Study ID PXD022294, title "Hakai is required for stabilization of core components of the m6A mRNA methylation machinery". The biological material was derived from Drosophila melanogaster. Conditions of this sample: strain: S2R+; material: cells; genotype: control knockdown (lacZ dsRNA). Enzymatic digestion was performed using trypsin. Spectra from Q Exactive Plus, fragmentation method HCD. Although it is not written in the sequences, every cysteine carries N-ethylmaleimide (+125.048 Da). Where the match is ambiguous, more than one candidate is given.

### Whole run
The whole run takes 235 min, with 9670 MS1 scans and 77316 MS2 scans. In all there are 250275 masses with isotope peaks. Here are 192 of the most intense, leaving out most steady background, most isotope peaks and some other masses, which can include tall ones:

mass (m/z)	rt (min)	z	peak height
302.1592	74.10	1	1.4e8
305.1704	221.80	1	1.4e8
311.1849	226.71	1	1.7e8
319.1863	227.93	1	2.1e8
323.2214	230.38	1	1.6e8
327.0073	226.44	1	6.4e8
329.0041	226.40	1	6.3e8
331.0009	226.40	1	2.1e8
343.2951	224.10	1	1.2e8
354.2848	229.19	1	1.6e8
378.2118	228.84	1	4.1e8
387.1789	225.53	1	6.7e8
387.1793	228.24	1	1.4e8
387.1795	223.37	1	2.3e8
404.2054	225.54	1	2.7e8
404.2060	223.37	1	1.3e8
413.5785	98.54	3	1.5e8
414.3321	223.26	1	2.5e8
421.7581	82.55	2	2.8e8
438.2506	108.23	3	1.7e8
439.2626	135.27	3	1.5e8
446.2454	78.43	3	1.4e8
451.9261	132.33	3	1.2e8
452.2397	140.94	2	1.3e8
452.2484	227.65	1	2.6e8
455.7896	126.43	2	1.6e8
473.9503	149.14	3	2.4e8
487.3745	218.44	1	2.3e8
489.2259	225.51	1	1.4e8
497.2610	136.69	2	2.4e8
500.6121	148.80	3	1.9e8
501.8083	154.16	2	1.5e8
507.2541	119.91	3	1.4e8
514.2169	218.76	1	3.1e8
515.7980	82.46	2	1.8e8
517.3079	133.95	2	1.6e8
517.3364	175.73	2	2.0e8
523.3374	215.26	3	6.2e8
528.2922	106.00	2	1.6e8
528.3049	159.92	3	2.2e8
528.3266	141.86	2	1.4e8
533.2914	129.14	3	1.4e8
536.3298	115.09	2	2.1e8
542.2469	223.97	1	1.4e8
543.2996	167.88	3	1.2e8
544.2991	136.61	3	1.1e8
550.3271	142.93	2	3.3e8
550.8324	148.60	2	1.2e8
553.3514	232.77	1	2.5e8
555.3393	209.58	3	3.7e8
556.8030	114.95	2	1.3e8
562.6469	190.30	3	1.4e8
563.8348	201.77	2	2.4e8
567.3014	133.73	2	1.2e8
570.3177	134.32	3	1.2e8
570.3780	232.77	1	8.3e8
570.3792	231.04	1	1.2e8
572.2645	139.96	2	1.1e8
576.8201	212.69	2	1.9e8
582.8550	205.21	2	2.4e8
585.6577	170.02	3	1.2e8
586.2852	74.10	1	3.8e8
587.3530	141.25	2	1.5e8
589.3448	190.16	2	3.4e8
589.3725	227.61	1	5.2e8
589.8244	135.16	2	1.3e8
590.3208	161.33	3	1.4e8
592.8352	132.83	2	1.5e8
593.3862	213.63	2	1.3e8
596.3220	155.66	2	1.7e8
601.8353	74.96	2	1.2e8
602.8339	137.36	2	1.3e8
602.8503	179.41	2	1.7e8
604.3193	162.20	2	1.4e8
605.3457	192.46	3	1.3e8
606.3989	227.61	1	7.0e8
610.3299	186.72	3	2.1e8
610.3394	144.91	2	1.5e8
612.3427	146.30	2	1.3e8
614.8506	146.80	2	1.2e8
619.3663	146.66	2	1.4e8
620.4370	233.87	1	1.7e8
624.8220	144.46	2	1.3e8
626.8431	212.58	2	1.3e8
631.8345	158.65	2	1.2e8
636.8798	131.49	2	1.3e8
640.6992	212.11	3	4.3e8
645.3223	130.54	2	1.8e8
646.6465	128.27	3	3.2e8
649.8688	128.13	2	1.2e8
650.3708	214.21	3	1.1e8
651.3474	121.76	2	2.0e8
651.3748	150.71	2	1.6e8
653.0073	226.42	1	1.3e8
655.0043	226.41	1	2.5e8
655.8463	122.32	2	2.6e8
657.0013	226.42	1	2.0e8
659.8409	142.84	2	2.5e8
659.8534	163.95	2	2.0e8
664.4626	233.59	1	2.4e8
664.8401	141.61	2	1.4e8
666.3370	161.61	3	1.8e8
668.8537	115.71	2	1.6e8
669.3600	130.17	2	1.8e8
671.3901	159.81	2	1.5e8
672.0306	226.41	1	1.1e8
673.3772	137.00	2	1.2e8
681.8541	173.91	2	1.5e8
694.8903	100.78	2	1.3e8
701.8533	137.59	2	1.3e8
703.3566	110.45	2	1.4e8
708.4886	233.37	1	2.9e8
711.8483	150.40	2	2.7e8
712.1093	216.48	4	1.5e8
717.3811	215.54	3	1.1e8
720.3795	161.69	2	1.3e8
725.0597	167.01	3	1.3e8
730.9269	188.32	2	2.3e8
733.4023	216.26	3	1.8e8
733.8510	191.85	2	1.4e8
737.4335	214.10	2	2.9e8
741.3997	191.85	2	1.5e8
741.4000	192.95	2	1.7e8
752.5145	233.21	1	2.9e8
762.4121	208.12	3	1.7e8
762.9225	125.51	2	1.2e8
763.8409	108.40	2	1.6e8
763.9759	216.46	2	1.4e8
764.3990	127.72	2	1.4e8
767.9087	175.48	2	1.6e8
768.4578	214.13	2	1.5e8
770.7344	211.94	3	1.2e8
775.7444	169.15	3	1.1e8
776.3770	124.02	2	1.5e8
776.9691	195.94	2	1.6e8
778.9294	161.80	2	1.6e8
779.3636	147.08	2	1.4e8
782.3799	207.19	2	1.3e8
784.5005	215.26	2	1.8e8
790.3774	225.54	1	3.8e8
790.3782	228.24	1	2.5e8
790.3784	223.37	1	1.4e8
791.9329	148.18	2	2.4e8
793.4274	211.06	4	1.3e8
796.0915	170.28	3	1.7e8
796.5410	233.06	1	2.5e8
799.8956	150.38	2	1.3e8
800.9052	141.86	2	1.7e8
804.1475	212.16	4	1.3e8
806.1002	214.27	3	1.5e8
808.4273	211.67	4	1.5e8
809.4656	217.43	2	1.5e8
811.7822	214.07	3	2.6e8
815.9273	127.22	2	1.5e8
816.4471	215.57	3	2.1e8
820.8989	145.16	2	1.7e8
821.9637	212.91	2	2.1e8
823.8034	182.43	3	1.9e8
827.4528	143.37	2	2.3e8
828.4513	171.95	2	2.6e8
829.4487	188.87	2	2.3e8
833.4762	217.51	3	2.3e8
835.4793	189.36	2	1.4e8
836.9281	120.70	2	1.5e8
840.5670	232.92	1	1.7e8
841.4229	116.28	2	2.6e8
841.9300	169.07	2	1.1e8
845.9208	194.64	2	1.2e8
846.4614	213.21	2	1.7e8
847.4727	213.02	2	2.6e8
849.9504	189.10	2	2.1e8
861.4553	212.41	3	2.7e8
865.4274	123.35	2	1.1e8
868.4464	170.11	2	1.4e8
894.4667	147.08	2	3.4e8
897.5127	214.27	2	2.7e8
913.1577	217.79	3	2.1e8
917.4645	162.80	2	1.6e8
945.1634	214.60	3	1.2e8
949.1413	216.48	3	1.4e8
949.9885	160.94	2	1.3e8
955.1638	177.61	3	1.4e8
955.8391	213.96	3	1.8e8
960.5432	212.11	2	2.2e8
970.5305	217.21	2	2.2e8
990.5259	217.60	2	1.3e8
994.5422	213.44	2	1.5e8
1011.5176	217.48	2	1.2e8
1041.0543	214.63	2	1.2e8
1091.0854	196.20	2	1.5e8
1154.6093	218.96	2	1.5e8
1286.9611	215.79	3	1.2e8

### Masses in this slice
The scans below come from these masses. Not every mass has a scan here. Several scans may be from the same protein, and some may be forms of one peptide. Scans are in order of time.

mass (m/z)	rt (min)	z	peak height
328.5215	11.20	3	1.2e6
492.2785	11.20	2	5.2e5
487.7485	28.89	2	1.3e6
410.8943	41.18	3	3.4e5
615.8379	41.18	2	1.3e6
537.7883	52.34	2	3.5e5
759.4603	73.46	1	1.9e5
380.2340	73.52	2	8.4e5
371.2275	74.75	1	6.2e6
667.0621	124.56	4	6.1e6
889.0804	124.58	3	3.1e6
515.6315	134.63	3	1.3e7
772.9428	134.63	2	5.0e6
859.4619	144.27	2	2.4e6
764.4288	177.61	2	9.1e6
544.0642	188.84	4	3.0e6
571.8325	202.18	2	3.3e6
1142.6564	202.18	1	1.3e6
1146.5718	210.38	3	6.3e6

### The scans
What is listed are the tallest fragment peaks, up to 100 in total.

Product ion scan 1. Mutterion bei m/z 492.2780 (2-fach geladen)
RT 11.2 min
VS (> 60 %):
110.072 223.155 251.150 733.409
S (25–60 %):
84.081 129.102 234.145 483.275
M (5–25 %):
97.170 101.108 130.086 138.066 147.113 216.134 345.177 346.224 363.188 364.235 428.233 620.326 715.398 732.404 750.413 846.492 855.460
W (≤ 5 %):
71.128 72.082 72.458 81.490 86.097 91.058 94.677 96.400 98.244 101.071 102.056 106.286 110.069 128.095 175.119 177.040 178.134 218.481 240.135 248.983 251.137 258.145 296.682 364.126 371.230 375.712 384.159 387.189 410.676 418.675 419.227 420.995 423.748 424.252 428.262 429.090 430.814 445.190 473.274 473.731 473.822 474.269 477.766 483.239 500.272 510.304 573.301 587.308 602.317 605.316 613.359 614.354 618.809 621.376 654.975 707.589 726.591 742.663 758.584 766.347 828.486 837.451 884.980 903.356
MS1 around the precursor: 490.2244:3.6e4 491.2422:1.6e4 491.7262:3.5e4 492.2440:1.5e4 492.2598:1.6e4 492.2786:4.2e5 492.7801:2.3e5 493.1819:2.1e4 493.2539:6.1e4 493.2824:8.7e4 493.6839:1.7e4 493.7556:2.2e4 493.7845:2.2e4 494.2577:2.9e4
Candidates, best first:
1) HIIEKESK (near certain)
Fragment assignments:
Imm-K-NH3: 84.08
Imm-L/I: 86.10
Imm-K: 101.11
Imm-E: 102.06
Imm-H: 110.07
y1-H2O: 129.10
y1-NH3: 130.09
y1: 147.11
y2-H2O: 216.13
a2: 223.16
y2: 234.15
int(EK-H2O): 240.14
b2: 251.15
int(EK): 258.15
y3-H2O: 345.18
b3-H2O: 346.22
y3: 363.19
b3: 364.24
int(IEK): 371.23
b6 2+: 375.71
int(EKE): 387.19
b7 2+: 419.23
y7 2+: 423.75
y4-H2O: 473.27
prec-H2O 2+: 483.28
int(IEKE): 500.27
y5-H2O: 602.32
y5: 620.33
b5: 621.38
y6-H2O: 715.40
b6-H2O: 732.40
y6: 733.41
b6: 750.41
y7-H2O: 828.49
b7: 837.45
y7: 846.49

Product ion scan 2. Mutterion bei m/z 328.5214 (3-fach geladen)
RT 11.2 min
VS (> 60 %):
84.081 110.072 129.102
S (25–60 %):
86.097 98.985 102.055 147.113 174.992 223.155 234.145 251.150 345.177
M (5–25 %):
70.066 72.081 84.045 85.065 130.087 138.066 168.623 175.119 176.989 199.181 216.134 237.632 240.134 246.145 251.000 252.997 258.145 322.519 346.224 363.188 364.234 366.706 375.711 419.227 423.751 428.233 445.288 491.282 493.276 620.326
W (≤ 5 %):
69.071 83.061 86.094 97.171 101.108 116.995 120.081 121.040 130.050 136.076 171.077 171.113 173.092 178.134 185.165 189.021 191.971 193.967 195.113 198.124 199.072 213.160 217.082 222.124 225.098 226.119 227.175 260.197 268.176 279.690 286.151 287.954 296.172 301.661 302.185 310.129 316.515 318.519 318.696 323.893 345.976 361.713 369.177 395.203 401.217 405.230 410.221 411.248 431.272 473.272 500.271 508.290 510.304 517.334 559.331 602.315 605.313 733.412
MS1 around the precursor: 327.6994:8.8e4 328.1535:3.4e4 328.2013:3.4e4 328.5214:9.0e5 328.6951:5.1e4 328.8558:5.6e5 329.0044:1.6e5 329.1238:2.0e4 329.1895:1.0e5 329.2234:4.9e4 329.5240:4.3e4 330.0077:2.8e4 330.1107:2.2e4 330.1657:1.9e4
The same neutral mass as scan 1, at another charge and at about the same time. Recurring here: scan 1's b6 2+, b7 2+, y1, y2, y3, y5, y6 and y7 2+.
Candidates, best first:
1) HIIEKESK (near certain)
Fragment assignments:
Imm-E-H2O: 84.05
Imm-K-NH3: 84.08
Imm-L/I: 86.10
Imm-K: 101.11
Imm-E: 102.06
Imm-H: 110.07
y1-H2O: 129.10
y1-NH3: 130.09
y1: 147.11
y3-H2O 2+: 173.09
int(ES-H2O): 199.07
int(II-CO): 199.18
y2-H2O: 216.13
int(ES): 217.08
a2: 223.16
int(II): 227.18
y2: 234.15
y4-NH3 2+: 237.63
int(EK-H2O): 240.13
y4 2+: 246.15
b2: 251.15
int(EK): 258.15
y5-H2O 2+: 301.66
b5-H2O 2+: 302.19
prec-H2O 3+: 322.52
y3-H2O: 345.18
b3-H2O: 346.22
y3: 363.19
b3: 364.23
b6-H2O 2+: 366.71
b6 2+: 375.71
b7-H2O 2+: 410.22
b7 2+: 419.23
y7 2+: 423.75
y4-H2O: 473.27
y4: 491.28
b4: 493.28
int(IEKE): 500.27
y5-H2O: 602.32
y5: 620.33
y6: 733.41

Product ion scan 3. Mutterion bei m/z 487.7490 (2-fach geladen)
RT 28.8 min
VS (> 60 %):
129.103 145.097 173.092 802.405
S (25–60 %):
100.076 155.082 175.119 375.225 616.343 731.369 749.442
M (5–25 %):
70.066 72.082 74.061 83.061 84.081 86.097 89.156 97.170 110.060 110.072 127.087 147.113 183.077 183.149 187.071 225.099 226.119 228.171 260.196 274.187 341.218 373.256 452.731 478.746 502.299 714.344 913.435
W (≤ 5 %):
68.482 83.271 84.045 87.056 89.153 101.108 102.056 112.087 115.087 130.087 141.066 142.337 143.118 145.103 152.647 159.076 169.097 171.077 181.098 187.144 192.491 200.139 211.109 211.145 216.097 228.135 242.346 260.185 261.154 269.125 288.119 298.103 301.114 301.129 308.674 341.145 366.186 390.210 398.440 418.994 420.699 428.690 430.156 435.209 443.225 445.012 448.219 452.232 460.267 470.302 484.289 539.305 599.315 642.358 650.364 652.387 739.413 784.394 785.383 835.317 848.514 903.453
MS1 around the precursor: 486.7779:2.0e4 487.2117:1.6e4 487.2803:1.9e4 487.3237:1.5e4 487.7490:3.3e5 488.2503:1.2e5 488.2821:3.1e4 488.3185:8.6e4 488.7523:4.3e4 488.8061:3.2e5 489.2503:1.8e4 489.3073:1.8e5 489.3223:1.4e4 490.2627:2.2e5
Candidates, best first:
1) ATADNEVVR (near certain)
Fragment assignments:
Imm-V: 72.08
Imm-T: 74.06
Imm-E-H2O: 84.05
Imm-N: 87.06
Imm-E: 102.06
Imm-R-NH3: 112.09
a2: 145.10
b2-H2O: 155.08
int(AD-CO): 159.08
b2: 173.09
y1: 175.12
int(AD): 187.07
b3-H2O: 226.12
y2: 274.19
int(TAD): 288.12
int(ADN): 301.11
y5 2+: 308.67
b4-H2O: 341.15
y6 2+: 366.19
y3: 373.26
int(ADNE): 430.16
y8-H2O 2+: 443.23
y8 2+: 452.23
prec-H2O 2+: 478.75
y4-H2O: 484.29
y4: 502.30
y5-NH3: 599.32
y5: 616.34
y6-NH3: 714.34
y6: 731.37
y7-H2O: 784.39
y7-NH3: 785.38
y7: 802.41
y8: 903.45

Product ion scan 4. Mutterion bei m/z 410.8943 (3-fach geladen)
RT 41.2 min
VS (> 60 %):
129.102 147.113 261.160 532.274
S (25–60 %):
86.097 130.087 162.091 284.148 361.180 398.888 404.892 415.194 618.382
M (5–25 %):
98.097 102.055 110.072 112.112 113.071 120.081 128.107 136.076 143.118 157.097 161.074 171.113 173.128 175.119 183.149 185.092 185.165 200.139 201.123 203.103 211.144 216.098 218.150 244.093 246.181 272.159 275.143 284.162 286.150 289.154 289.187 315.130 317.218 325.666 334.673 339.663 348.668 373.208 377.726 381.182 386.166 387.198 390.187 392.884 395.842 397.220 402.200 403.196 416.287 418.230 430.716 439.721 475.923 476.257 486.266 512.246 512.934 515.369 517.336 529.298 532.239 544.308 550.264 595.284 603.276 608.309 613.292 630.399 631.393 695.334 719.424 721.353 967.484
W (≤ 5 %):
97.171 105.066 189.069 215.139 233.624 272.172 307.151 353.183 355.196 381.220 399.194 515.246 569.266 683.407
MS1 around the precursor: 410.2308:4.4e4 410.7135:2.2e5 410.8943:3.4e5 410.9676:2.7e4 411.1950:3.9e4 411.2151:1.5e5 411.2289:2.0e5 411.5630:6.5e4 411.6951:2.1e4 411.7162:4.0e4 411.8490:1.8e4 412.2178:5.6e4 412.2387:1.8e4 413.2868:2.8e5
Candidates, best first:
1) REEPTTTVAVK (near certain)
Fragment assignments:
Imm-E: 102.06
y1-H2O: 129.10
y1-NH3: 130.09
y1: 147.11
y2: 246.18
int(TVA): 272.16
b2: 286.15
b5 2+: 307.15
y3: 317.22
b6-H2O 2+: 348.67
int(TTVA): 373.21
a3: 387.20
b7-H2O 2+: 399.19
prec-H2O 3+: 404.89
b3: 415.19
y4: 416.29
b4: 512.25
y5: 517.34
b5-H2O: 595.28
b5: 613.29
y6: 618.38
y7: 719.42
b9-H2O: 967.48

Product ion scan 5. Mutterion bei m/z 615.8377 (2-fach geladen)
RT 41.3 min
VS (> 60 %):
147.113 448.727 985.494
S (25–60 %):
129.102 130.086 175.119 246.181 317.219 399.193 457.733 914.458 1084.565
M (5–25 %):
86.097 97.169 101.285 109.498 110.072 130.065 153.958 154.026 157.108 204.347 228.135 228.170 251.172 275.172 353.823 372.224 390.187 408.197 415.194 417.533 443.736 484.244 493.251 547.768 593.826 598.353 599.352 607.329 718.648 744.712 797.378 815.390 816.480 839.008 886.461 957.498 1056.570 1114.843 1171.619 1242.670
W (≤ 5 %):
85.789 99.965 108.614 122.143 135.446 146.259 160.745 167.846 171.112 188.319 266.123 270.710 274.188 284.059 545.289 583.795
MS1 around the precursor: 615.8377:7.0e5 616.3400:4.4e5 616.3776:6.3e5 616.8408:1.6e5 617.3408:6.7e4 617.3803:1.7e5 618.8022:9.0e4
Same neutral mass as scan 4, in a different charge state and at about the same time. The peaks in common include scan 4's b3, y1, y2 and y3.
Candidates, best first:
1) REEPTTTVAVK (near certain)
Fragment assignments:
y1-H2O: 129.10
y1-NH3: 130.09
y1: 147.11
int(VA): 171.11
y2-H2O: 228.17
y2: 246.18
y3: 317.22
b7-H2O 2+: 399.19
b7 2+: 408.20
b3: 415.19
b8-H2O 2+: 448.73
b8 2+: 457.73
b9-H2O 2+: 484.24
b9 2+: 493.25
prec-NH3 2+: 607.33
b7-H2O: 797.38
b7: 815.39
y8: 816.48
a8: 886.46
b8: 914.46
a9: 957.50
b9: 985.49
a10: 1056.57
b10: 1084.57

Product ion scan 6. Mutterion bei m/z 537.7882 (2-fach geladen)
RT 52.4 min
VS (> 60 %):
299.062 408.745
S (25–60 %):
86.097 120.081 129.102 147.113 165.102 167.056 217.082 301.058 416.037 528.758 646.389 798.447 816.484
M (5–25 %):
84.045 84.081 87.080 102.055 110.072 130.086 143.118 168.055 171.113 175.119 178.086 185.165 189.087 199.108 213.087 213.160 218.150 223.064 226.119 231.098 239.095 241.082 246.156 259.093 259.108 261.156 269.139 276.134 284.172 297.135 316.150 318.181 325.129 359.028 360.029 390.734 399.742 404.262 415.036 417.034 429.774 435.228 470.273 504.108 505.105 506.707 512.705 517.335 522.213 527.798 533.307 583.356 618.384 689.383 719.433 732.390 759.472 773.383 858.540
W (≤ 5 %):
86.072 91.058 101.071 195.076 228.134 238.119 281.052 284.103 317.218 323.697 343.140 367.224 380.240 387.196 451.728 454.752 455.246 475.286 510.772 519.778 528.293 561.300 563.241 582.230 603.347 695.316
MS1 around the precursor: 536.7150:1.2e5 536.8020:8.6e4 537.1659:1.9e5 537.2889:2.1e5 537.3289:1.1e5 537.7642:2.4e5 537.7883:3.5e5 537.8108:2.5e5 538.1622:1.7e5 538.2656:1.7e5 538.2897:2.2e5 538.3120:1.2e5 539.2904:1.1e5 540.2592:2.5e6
Compared with scan 5, the neutral mass is about 156.10 Da lighter. Recurring here: that scan's y1, y3 and y8. Moved by the same mass: scan 5's b3 to 259.09 (b2 here).
Candidates, best first:
1) EEPTTTVAVK (near certain)
Fragment assignments:
Imm-E-H2O: 84.05
Imm-K-NH3: 84.08
a1: 102.06
y1-H2O: 129.10
y1-NH3: 130.09
y1: 147.11
a2: 231.10
b2-H2O: 241.08
b2: 259.09
y3: 317.22
y8-H2O 2+: 399.74
y8 2+: 408.75
y5: 517.34
y6: 618.38
y7: 719.43
y8: 816.48
Probably mixed in: SEVILETKR [z=2] - y1 175.12, b2 217.08, b3 316.15, y3 404.26, y4 533.31, y5 646.39, y6 759.47, y7 858.54

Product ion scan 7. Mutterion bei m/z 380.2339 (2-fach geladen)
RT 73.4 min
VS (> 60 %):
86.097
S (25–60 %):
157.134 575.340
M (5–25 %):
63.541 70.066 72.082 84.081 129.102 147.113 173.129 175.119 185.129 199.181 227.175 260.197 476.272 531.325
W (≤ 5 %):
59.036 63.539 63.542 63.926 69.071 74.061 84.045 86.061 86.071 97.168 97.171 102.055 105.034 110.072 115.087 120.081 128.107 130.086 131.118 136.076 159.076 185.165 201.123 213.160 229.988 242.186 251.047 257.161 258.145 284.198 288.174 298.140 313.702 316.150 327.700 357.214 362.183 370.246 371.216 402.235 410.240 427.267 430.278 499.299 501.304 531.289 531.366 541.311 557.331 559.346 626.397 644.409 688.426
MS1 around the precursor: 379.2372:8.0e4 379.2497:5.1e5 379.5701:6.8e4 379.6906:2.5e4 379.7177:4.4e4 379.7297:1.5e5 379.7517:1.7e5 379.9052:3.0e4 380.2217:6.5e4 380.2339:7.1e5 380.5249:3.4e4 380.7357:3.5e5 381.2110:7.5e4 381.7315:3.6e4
Candidates, best first:
1) ALVSELK (very likely)
Fragment assignments:
Imm-V: 72.08
Imm-E-H2O: 84.05
Imm-K-NH3: 84.08
Imm-L/I: 86.10
Imm-E: 102.06
y1-H2O: 129.10
y1-NH3: 130.09
y1: 147.11
a2: 157.13
b2: 185.13
int(LV-CO): 185.17
int(LV): 213.16
y2-H2O: 242.19
y2: 260.20
b3: 284.20
y5 2+: 288.17
int(VSE-H2O): 298.14
int(VSE): 316.15
y4: 476.27
y5-H2O: 557.33
y5: 575.34
y6: 688.43

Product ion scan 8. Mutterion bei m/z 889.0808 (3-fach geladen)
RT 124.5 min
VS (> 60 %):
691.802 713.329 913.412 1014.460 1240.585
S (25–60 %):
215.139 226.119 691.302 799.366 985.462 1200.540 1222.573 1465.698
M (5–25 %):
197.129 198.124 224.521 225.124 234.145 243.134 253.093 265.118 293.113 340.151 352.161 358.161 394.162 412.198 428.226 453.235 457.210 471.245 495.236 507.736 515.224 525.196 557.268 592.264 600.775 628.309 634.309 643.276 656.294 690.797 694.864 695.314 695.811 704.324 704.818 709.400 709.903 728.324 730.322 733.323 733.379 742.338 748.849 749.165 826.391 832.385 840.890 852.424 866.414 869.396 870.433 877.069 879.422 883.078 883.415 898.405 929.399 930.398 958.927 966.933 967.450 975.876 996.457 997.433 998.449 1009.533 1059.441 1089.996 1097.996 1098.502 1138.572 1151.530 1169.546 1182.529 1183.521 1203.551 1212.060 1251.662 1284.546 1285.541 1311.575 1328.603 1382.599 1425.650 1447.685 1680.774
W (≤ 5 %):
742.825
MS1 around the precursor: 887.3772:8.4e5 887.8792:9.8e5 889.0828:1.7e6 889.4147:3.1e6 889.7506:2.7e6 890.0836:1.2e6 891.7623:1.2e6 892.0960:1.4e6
Candidates, best first:
1) EIDLYVHDPSAPQWTNGGQEGHSK (near certain)
Fragment assignments:
int(PQ-CO): 198.12
a2: 215.14
b2-H2O: 225.12
int(PQ): 226.12
y2: 234.15
b2: 243.13
int(HD): 253.09
b3-H2O: 340.15
int(VHD): 352.16
b3: 358.16
int(PQW): 412.20
y4: 428.23
b4-H2O: 453.24
y9 2+: 457.21
b4: 471.25
y10 2+: 507.74
int(YVHD): 515.22
y5: 557.27
y11-NH3 2+: 592.26
y11 2+: 600.78
b5: 634.31
y12-NH3 2+: 656.29
y13-H2O 2+: 704.32
y13-NH3 2+: 704.82
y13 2+: 713.33
b6: 733.38
y14 2+: 748.85
y8: 799.37
b14 2+: 826.39
y16-NH3 2+: 832.39
y16 2+: 840.89
b7-H2O: 852.42
b7: 870.43
prec-H2O 3+: 883.08
prec-H2O 3+ isotope: 883.42
y17 2+: 898.41
y9: 913.41
y18 2+: 966.93
b8-H2O: 967.45
b8: 985.46
y10-H2O: 996.46
y10-NH3: 997.43
y10: 1014.46
y20 2+: 1098.00
y20 2+ isotope: 1098.50
b10-H2O: 1151.53
b10: 1169.55
y11-H2O: 1182.53
y11-NH3: 1183.52
y11: 1200.54
y22-NH3 2+: 1203.55
y22 2+: 1212.06
b11-H2O: 1222.57
b11: 1240.59
y12-NH3: 1311.58
y12: 1328.60
y13: 1425.65
b13-H2O: 1447.69
b13: 1465.70
y16: 1680.77

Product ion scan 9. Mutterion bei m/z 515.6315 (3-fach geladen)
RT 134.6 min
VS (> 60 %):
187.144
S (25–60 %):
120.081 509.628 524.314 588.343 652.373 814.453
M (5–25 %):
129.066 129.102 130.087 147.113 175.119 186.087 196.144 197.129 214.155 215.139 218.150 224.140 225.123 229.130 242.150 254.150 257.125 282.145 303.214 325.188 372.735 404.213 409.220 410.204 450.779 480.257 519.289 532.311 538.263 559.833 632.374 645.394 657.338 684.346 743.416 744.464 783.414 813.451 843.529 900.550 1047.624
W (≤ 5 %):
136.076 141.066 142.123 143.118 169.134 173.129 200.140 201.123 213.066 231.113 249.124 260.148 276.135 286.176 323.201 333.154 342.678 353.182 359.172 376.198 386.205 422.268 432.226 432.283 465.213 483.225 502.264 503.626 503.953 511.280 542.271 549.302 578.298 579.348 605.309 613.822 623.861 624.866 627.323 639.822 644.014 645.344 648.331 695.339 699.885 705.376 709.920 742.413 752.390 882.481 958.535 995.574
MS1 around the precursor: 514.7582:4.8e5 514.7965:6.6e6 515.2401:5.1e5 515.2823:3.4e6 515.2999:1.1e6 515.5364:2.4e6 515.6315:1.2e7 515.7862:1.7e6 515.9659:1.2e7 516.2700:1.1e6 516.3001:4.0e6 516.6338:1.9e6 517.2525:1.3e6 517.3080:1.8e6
Candidates, best first:
1) QLGAGAFGVVLKGEAK (near certain)
Fragment assignments:
Imm-F: 120.08
int(GA): 129.07
y1-H2O: 129.10
y1-NH3: 130.09
y1: 147.11
int(GAG): 186.09
y2-H2O: 200.14
y2-NH3: 201.12
a2: 214.16
y2: 218.15
b2-H2O: 224.14
b2-NH3: 225.12
b2: 242.15
int(GAGA): 257.13
int(GAF): 276.14
b3-NH3: 282.15
y6 2+: 323.20
int(GAFG): 333.15
b4-NH3: 353.18
y7 2+: 372.74
y4-H2O: 386.21
y4: 404.21
b5-H2O: 409.22
b5-NH3: 410.20
y8 2+: 422.27
y9 2+: 450.78
b6-H2O: 480.26
prec-H2O 3+: 509.63
y10 2+: 524.31
y5: 532.31
y11 2+: 559.83
y12 2+: 588.34
y13 2+: 623.86
b7-H2O: 627.32
y6: 645.39
y14 2+: 652.37
b8-H2O: 684.35
b15 2+: 699.89
y7: 744.46
b9-H2O: 783.41
y8: 843.53
b10-H2O: 882.48
y9: 900.55
b11-H2O: 995.57
y10: 1047.62
Probably mixed in: TIAYFTLAK [z=2] - b2 215.14, b3 286.18, y4 432.28, y5 579.35, y6 742.41, y7 813.45

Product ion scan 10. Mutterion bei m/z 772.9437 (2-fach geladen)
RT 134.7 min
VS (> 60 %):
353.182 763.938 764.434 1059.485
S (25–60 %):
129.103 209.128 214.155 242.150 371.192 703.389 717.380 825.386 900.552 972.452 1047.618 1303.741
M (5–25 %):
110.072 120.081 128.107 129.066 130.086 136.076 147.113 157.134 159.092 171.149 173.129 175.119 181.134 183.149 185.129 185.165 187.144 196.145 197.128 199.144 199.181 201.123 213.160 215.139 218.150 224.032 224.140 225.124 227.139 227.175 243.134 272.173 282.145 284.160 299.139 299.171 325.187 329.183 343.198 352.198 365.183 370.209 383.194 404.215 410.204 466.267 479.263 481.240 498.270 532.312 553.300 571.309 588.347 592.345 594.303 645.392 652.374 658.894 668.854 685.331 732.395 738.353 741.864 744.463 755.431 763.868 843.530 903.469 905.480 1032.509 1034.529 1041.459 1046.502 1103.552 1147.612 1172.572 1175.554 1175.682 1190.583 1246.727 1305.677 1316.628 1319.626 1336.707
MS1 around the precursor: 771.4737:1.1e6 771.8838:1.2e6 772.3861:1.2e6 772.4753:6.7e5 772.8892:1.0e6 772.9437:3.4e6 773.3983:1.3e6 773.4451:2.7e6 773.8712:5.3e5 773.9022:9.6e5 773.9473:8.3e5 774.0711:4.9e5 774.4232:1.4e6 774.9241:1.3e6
The same neutral mass as scan 9, at another charge and at about the same time. The peaks in common include that scan's y5, y6, y7, y8, y9, y10, y12 2+ and y14 2+.
Candidates, best first:
1) QLGAGAFGVVLKGEAK (near certain)
Fragment assignments:
Imm-F: 120.08
int(GA): 129.07
y1-H2O: 129.10
y1-NH3: 130.09
y1: 147.11
int(VV-CO): 171.15
int(VL-CO): 185.17
int(VV): 199.14
y2-NH3: 201.12
int(VL): 213.16
a2: 214.16
y2: 218.15
b2-H2O: 224.14
b2-NH3: 225.12
b2: 242.15
b3-NH3: 282.15
b3: 299.17
y3-H2O: 329.18
b4-H2O: 352.20
b4-NH3: 353.18
b4: 370.21
y4: 404.22
b5-NH3: 410.20
b6-NH3: 481.24
b6: 498.27
y5: 532.31
y12 2+: 588.35
y6: 645.39
y14 2+: 652.37
b8-NH3: 685.33
y7: 744.46
prec-H2O 2+: 763.94
prec-NH3 2+: 764.43
y8: 843.53
y9: 900.55
y10: 1047.62
y12: 1175.68
y13: 1246.73
y14: 1303.74
Probably mixed in: QIASIENQALAFNK [z=2] - y4 479.26, y5 592.35, y8 905.48, y9 1034.53, y10 1147.61, y12 1305.68

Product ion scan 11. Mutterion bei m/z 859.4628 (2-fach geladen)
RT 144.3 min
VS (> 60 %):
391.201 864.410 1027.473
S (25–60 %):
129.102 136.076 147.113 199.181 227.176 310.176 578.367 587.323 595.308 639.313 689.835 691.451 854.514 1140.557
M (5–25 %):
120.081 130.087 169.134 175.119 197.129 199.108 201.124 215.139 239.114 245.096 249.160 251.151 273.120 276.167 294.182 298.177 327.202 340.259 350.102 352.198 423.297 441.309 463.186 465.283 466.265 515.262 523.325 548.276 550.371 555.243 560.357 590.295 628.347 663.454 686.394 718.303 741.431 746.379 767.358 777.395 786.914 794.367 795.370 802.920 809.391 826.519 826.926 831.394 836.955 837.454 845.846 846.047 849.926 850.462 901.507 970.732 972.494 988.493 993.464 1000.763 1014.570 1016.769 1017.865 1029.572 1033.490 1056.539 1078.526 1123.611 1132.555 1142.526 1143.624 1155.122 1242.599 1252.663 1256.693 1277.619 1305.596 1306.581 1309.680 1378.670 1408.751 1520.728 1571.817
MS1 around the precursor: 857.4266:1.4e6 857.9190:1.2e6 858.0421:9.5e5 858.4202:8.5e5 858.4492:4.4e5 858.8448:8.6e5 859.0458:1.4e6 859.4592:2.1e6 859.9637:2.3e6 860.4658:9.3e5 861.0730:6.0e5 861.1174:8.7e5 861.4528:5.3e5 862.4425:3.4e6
Candidates, best first:
1) LLITHLYPGDEGVYK (near certain)
Fragment assignments:
y1-H2O: 129.10
y1-NH3: 130.09
Imm-Y: 136.08
y1: 147.11
int(IT-H2O): 197.13
a2: 199.18
int(IT): 215.14
b2: 227.18
int(TH): 239.11
int(HL): 251.15
y2: 310.18
b3: 340.26
int(ITH): 352.20
b4-H2O: 423.30
b4: 441.31
int(LITH): 465.28
y4: 466.27
int(THLY): 515.26
a5: 550.37
int(PGDEGV): 555.24
b5-H2O: 560.36
b5: 578.37
y5: 595.31
y11 2+: 639.31
a6: 663.45
y12 2+: 689.84
b6: 691.45
y13 2+: 746.38
y7: 767.36
y14 2+: 802.92
a7: 826.52
prec-H2O 2+: 850.46
b7: 854.51
y8: 864.41
y9: 1027.47
b10: 1123.61
y10: 1140.56
b11: 1252.66
y11: 1277.62
b12: 1309.68
y12: 1378.67
b13: 1408.75
b14: 1571.82

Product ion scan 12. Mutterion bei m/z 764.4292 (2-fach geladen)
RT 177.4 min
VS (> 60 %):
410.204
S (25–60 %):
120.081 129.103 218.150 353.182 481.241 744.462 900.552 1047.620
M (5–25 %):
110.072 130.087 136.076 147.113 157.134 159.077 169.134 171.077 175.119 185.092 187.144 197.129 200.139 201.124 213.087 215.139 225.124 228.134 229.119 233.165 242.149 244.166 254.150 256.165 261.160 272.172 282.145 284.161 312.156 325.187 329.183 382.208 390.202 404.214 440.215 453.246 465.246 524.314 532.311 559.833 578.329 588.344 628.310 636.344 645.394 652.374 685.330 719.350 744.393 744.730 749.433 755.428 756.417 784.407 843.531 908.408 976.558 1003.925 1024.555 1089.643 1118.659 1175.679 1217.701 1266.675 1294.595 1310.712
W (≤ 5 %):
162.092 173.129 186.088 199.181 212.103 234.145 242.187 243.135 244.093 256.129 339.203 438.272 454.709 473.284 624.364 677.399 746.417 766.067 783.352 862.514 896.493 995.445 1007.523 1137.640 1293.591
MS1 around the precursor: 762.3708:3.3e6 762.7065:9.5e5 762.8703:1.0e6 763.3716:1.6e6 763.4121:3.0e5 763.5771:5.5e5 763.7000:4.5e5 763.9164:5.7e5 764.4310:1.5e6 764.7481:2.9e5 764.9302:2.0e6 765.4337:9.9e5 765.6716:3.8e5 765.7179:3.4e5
Relative to scan 9, this peptide measures about 17.03 Da lighter. Recurring here: scan 9's y7, y8, y9, y10, y10 2+, y11 2+, y12 2+ and y14 2+. Moved by the same mass: scan 9's b2 to 225.12.
Candidates, best first:
1) [Gln->pyro-Glu]-QLGAGAFGVVLKGEAK (near certain)
Fragment assignments:
Imm-F: 120.08
y1-H2O: 129.10
y1-NH3: 130.09
y1: 147.11
int(GAG): 186.09
a2: 197.13
y2-H2O: 200.14
y2-NH3: 201.12
y2: 218.15
b2: 225.12
int(LGA): 242.15
int(LK): 242.19
a3: 254.15
int(GVV): 256.17
b3: 282.15
a4: 325.19
y3-H2O: 329.18
b4: 353.18
a5: 382.21
y4: 404.21
b5: 410.20
a6: 453.25
b6: 481.24
y10 2+: 524.31
y5: 532.31
y11 2+: 559.83
y12 2+: 588.34
b7: 628.31
y6: 645.39
y14 2+: 652.37
b8: 685.33
y7: 744.46
prec-H2O 2+: 755.43
b9: 784.41
y8: 843.53
y9: 900.55
y10: 1047.62
y11: 1118.66
y12: 1175.68
b14: 1310.71

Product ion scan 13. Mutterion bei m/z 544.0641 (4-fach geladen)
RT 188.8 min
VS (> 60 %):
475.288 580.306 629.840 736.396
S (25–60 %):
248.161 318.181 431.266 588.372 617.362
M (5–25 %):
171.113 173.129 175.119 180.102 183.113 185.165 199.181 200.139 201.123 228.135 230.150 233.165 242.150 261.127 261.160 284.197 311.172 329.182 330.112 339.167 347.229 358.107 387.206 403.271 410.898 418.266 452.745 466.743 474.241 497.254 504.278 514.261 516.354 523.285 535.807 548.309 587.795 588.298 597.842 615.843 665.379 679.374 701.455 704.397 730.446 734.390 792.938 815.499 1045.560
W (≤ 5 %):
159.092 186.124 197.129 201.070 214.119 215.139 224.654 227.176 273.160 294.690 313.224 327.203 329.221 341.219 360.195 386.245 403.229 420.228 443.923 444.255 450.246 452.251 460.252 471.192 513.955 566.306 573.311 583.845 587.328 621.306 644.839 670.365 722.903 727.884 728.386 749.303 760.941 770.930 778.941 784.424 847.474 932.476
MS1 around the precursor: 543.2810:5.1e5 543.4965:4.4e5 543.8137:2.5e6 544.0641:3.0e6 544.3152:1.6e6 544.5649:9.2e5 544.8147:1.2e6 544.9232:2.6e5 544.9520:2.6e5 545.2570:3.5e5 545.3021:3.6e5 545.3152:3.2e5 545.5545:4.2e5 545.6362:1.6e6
Candidates, best first:
1) IM[Oxidation]VHLGQHLNVVNLLGAVTK picked at isotope +1 (near certain)
Fragment assignments:
int(LG): 171.11
int(NV-CO): 186.12
b2-CH4SO: 197.13
int(LL-CO): 199.18
int(LN-CO): 200.14
y4-NH3 2+: 201.12
int(NV): 214.12
int(LL): 227.18
int(LN): 228.14
y2-H2O: 230.15
int(LGA): 242.15
y2: 248.16
b2: 261.13
int(LLG): 284.20
y6 2+: 294.69
int(LNV): 327.20
int(GAVT): 329.18
y3-H2O: 329.22
int(NLL): 341.22
y3: 347.23
b3: 360.20
b10 3+: 387.21
y4: 418.27
b11 3+: 420.23
b8 2+: 466.74
y5: 475.29
b4: 497.25
b9 2+: 523.29
b10 2+: 580.31
y6: 588.37
b11 2+: 629.84
b12-H2O 2+: 670.37
b12 2+: 679.37
y7: 701.46
b13-NH3 2+: 727.88
b13-NH3 2+ isotope: 728.39
b13 2+: 736.40
b14-NH3 2+: 784.42
b14 2+: 792.94
y8: 815.50
b8: 932.48
b9: 1045.56

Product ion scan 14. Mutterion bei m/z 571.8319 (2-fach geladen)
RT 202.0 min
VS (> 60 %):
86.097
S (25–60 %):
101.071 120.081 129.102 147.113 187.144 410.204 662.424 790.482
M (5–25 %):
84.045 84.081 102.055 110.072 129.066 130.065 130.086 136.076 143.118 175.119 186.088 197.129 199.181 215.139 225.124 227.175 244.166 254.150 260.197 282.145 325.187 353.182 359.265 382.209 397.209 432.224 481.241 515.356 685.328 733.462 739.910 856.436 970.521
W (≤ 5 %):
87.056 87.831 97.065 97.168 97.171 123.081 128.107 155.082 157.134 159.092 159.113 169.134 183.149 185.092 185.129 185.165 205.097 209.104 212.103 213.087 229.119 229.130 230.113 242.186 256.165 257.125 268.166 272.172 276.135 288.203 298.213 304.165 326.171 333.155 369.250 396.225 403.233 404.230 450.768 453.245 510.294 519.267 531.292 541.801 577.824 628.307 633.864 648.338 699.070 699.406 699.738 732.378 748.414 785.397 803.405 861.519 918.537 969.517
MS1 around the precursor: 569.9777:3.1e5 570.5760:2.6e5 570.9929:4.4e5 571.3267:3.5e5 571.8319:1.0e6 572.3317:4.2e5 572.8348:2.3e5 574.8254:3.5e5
Compared with scan 12, the neutral mass is about 385.19 Da lighter. Recurring here: that scan's b2, b3, b4, b5, b6, b7, b8 and y1. Moved by the same mass: that scan's y6 to 260.20 (y2 here), y7 to 359.27 (y3 here), y9 to 515.36 (y5 here), y10 to 662.42 (y6 here), y11 to 733.46 (y7 here).
Candidates, best first:
1) [Gln->pyro-Glu]-QLGAGAFGVVLK (near certain)
Fragment assignments:
a1: 84.05
Imm-K-NH3: 84.08
Imm-L/I: 86.10
Imm-Q: 101.07
Imm-F: 120.08
int(GA): 129.07
y1-H2O: 129.10
y1-NH3: 130.09
y1: 147.11
int(GAG): 186.09
a2: 197.13
int(FG): 205.10
b2: 225.12
y2-H2O: 242.19
a3: 254.15
int(GVV): 256.17
int(GAGA): 257.13
y2: 260.20
int(GAF): 276.14
b3: 282.15
int(FGV): 304.17
a4: 325.19
int(GAFG): 333.16
b4: 353.18
y3: 359.27
int(GVVL): 369.25
a5: 382.21
int(FGVV): 403.23
b5: 410.20
a6: 453.25
b6: 481.24
y5: 515.36
b7: 628.31
y6: 662.42
b8: 685.33
y7: 733.46
y8: 790.48
y9: 861.52
y10: 918.54

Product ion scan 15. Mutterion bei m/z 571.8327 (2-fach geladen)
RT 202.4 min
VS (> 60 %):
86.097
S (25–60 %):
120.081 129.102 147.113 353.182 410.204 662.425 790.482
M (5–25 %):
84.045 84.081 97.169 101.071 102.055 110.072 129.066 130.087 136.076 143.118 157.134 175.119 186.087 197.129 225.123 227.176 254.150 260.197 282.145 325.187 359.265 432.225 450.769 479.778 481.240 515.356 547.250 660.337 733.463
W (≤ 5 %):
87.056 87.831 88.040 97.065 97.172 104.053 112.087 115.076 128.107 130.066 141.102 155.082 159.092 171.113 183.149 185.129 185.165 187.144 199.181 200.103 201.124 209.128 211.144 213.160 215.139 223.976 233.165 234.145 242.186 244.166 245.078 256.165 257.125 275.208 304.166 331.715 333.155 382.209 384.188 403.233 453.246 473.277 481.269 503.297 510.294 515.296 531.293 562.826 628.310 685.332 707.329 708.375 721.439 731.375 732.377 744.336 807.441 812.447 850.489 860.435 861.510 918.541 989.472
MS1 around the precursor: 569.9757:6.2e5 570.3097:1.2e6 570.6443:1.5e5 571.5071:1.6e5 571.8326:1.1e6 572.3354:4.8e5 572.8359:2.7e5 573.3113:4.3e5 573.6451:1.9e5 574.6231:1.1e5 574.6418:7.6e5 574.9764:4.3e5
Same precursor as scan 14 and at about the same time. Shared peaks include scan 14's y1, y2, y3, y5, y6, y7, y8 and y10.
Candidates, best first:
1) [Gln->pyro-Glu]-QLGAGAFGVVLK (near certain)
Fragment assignments:
a1: 84.05
Imm-K-NH3: 84.08
Imm-L/I: 86.10
Imm-Q: 101.07
Imm-F: 120.08
int(GA): 129.07
y1-H2O: 129.10
y1-NH3: 130.09
int(LG-CO): 143.12
y1: 147.11
int(LG): 171.11
int(VL-CO): 185.17
int(GAG): 186.09
a2: 197.13
int(AGA): 200.10
int(VL): 213.16
b2: 225.12
y2-H2O: 242.19
a3: 254.15
int(GVV): 256.17
int(GAGA): 257.13
y2: 260.20
b3: 282.15
int(FGV): 304.17
a4: 325.19
y6 2+: 331.72
int(GAFG): 333.16
b4: 353.18
y3: 359.27
a5: 382.21
int(FGVV): 403.23
b5: 410.20
a6: 453.25
b6: 481.24
y5: 515.36
prec-H2O 2+: 562.83
b7: 628.31
y6: 662.43
b8: 685.33
y7: 733.46
y8: 790.48
y10: 918.54

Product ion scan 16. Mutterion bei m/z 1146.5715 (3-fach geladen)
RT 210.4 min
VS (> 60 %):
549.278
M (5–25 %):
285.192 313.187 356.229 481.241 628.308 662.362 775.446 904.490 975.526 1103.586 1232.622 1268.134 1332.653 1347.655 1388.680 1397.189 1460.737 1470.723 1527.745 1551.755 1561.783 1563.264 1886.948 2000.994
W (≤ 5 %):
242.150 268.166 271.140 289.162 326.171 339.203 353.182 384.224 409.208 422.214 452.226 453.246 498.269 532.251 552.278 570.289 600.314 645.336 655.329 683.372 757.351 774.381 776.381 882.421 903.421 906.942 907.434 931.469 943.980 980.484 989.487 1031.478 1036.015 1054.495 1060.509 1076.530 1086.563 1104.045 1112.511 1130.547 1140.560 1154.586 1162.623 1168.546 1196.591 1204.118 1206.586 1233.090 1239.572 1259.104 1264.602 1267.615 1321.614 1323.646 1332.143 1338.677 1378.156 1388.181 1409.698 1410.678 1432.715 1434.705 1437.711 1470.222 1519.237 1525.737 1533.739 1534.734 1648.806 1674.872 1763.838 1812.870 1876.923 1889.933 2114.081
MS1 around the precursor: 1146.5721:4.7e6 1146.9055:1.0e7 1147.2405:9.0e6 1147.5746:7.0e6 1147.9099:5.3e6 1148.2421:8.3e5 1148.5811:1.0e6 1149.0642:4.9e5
Candidates, best first:
1) AAGLANFEEGAVGHINPDLTLDEQAELLPYNR (near certain)
Fragment assignments:
int(AGL): 242.15
a4: 285.19
y2: 289.16
b4: 313.19
int(PDL): 326.17
a5: 356.23
b5: 384.22
int(GHIN): 422.21
y3: 452.23
b6-NH3: 481.24
b6: 498.27
y4-NH3: 532.25
y4: 549.28
b7-NH3: 628.31
b7: 645.34
int(PDLTLD): 655.33
y5: 662.36
b8-NH3: 757.35
b8: 774.38
y6: 775.45
b16 2+: 776.38
b18 2+: 882.42
b9: 903.42
y7: 904.49
y16 2+: 943.98
y8: 975.53
b20-H2O 2+: 980.48
b20 2+: 989.49
b11: 1031.48
y9-NH3: 1086.56
y9: 1103.59
b12: 1130.55
prec-H2O 3+: 1140.56
y20 2+: 1154.59
y21 2+: 1204.12
y10: 1232.62
b25-NH3 2+: 1259.10
b25 2+: 1267.62
b26 2+: 1332.14
y11: 1347.66
y25-H2O 2+: 1388.18
b27 2+: 1388.68
y25 2+: 1397.19
b15: 1437.71
y12: 1460.74
y26 2+: 1470.72
y27-NH3 2+: 1519.24
y27 2+: 1527.75
b16-H2O: 1533.74
b16-NH3: 1534.73
b16: 1551.76
y13: 1561.78
y28 2+: 1563.26
b17: 1648.81
y14: 1674.87
b18: 1763.84
b19: 1876.92
y16: 1886.95
y17: 2000.99
y18: 2114.08

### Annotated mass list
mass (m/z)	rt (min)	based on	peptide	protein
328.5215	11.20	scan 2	HIIEKESK	Pvr
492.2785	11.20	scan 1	HIIEKESK	Pvr
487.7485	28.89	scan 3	ATADNEVVR	Pvr
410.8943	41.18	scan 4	REEPTTTVAVK	Pvr
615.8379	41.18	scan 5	REEPTTTVAVK	Pvr
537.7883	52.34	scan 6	EEPTTTVAVK	Pvr
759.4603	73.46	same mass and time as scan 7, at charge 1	ALVSELK	Pvr
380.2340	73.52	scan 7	ALVSELK	Pvr
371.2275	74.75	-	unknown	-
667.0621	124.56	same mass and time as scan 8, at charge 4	EIDLYVHDPSAPQWTNGGQEGHSK	Pvr
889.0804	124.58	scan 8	EIDLYVHDPSAPQWTNGGQEGHSK	Pvr
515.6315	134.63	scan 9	QLGAGAFGVVLKGEAK	Pvr
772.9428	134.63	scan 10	QLGAGAFGVVLKGEAK	Pvr
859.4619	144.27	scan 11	LLITHLYPGDEGVYK	Pvr
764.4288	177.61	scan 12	[Gln->pyro-Glu]-QLGAGAFGVVLKGEAK	Pvr
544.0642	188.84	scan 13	IM[Oxidation]VHLGQHLNVVNLLGAVTK picked at isotope +1	Pvr
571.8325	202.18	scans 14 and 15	[Gln->pyro-Glu]-QLGAGAFGVVLK	Pvr
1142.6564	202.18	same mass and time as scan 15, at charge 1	[Gln->pyro-Glu]-QLGAGAFGVVLK	Pvr
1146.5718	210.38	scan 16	AAGLANFEEGAVGHINPDLTLDEQAELLPYNR	Pvr

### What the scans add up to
- Scans 1, 2, 3, 4, 5, 6, 7, 8, 9, 10, 11, 12, 13, 14, 15 and 16: 11 peptides of PDGF- and VEGF-receptor related, isoform J (Pvr, E1JHB7). These scans cover residues 749-772, 811-833, 895-926, 940-955, 959-969 and 973-1008 of its 1577 residues.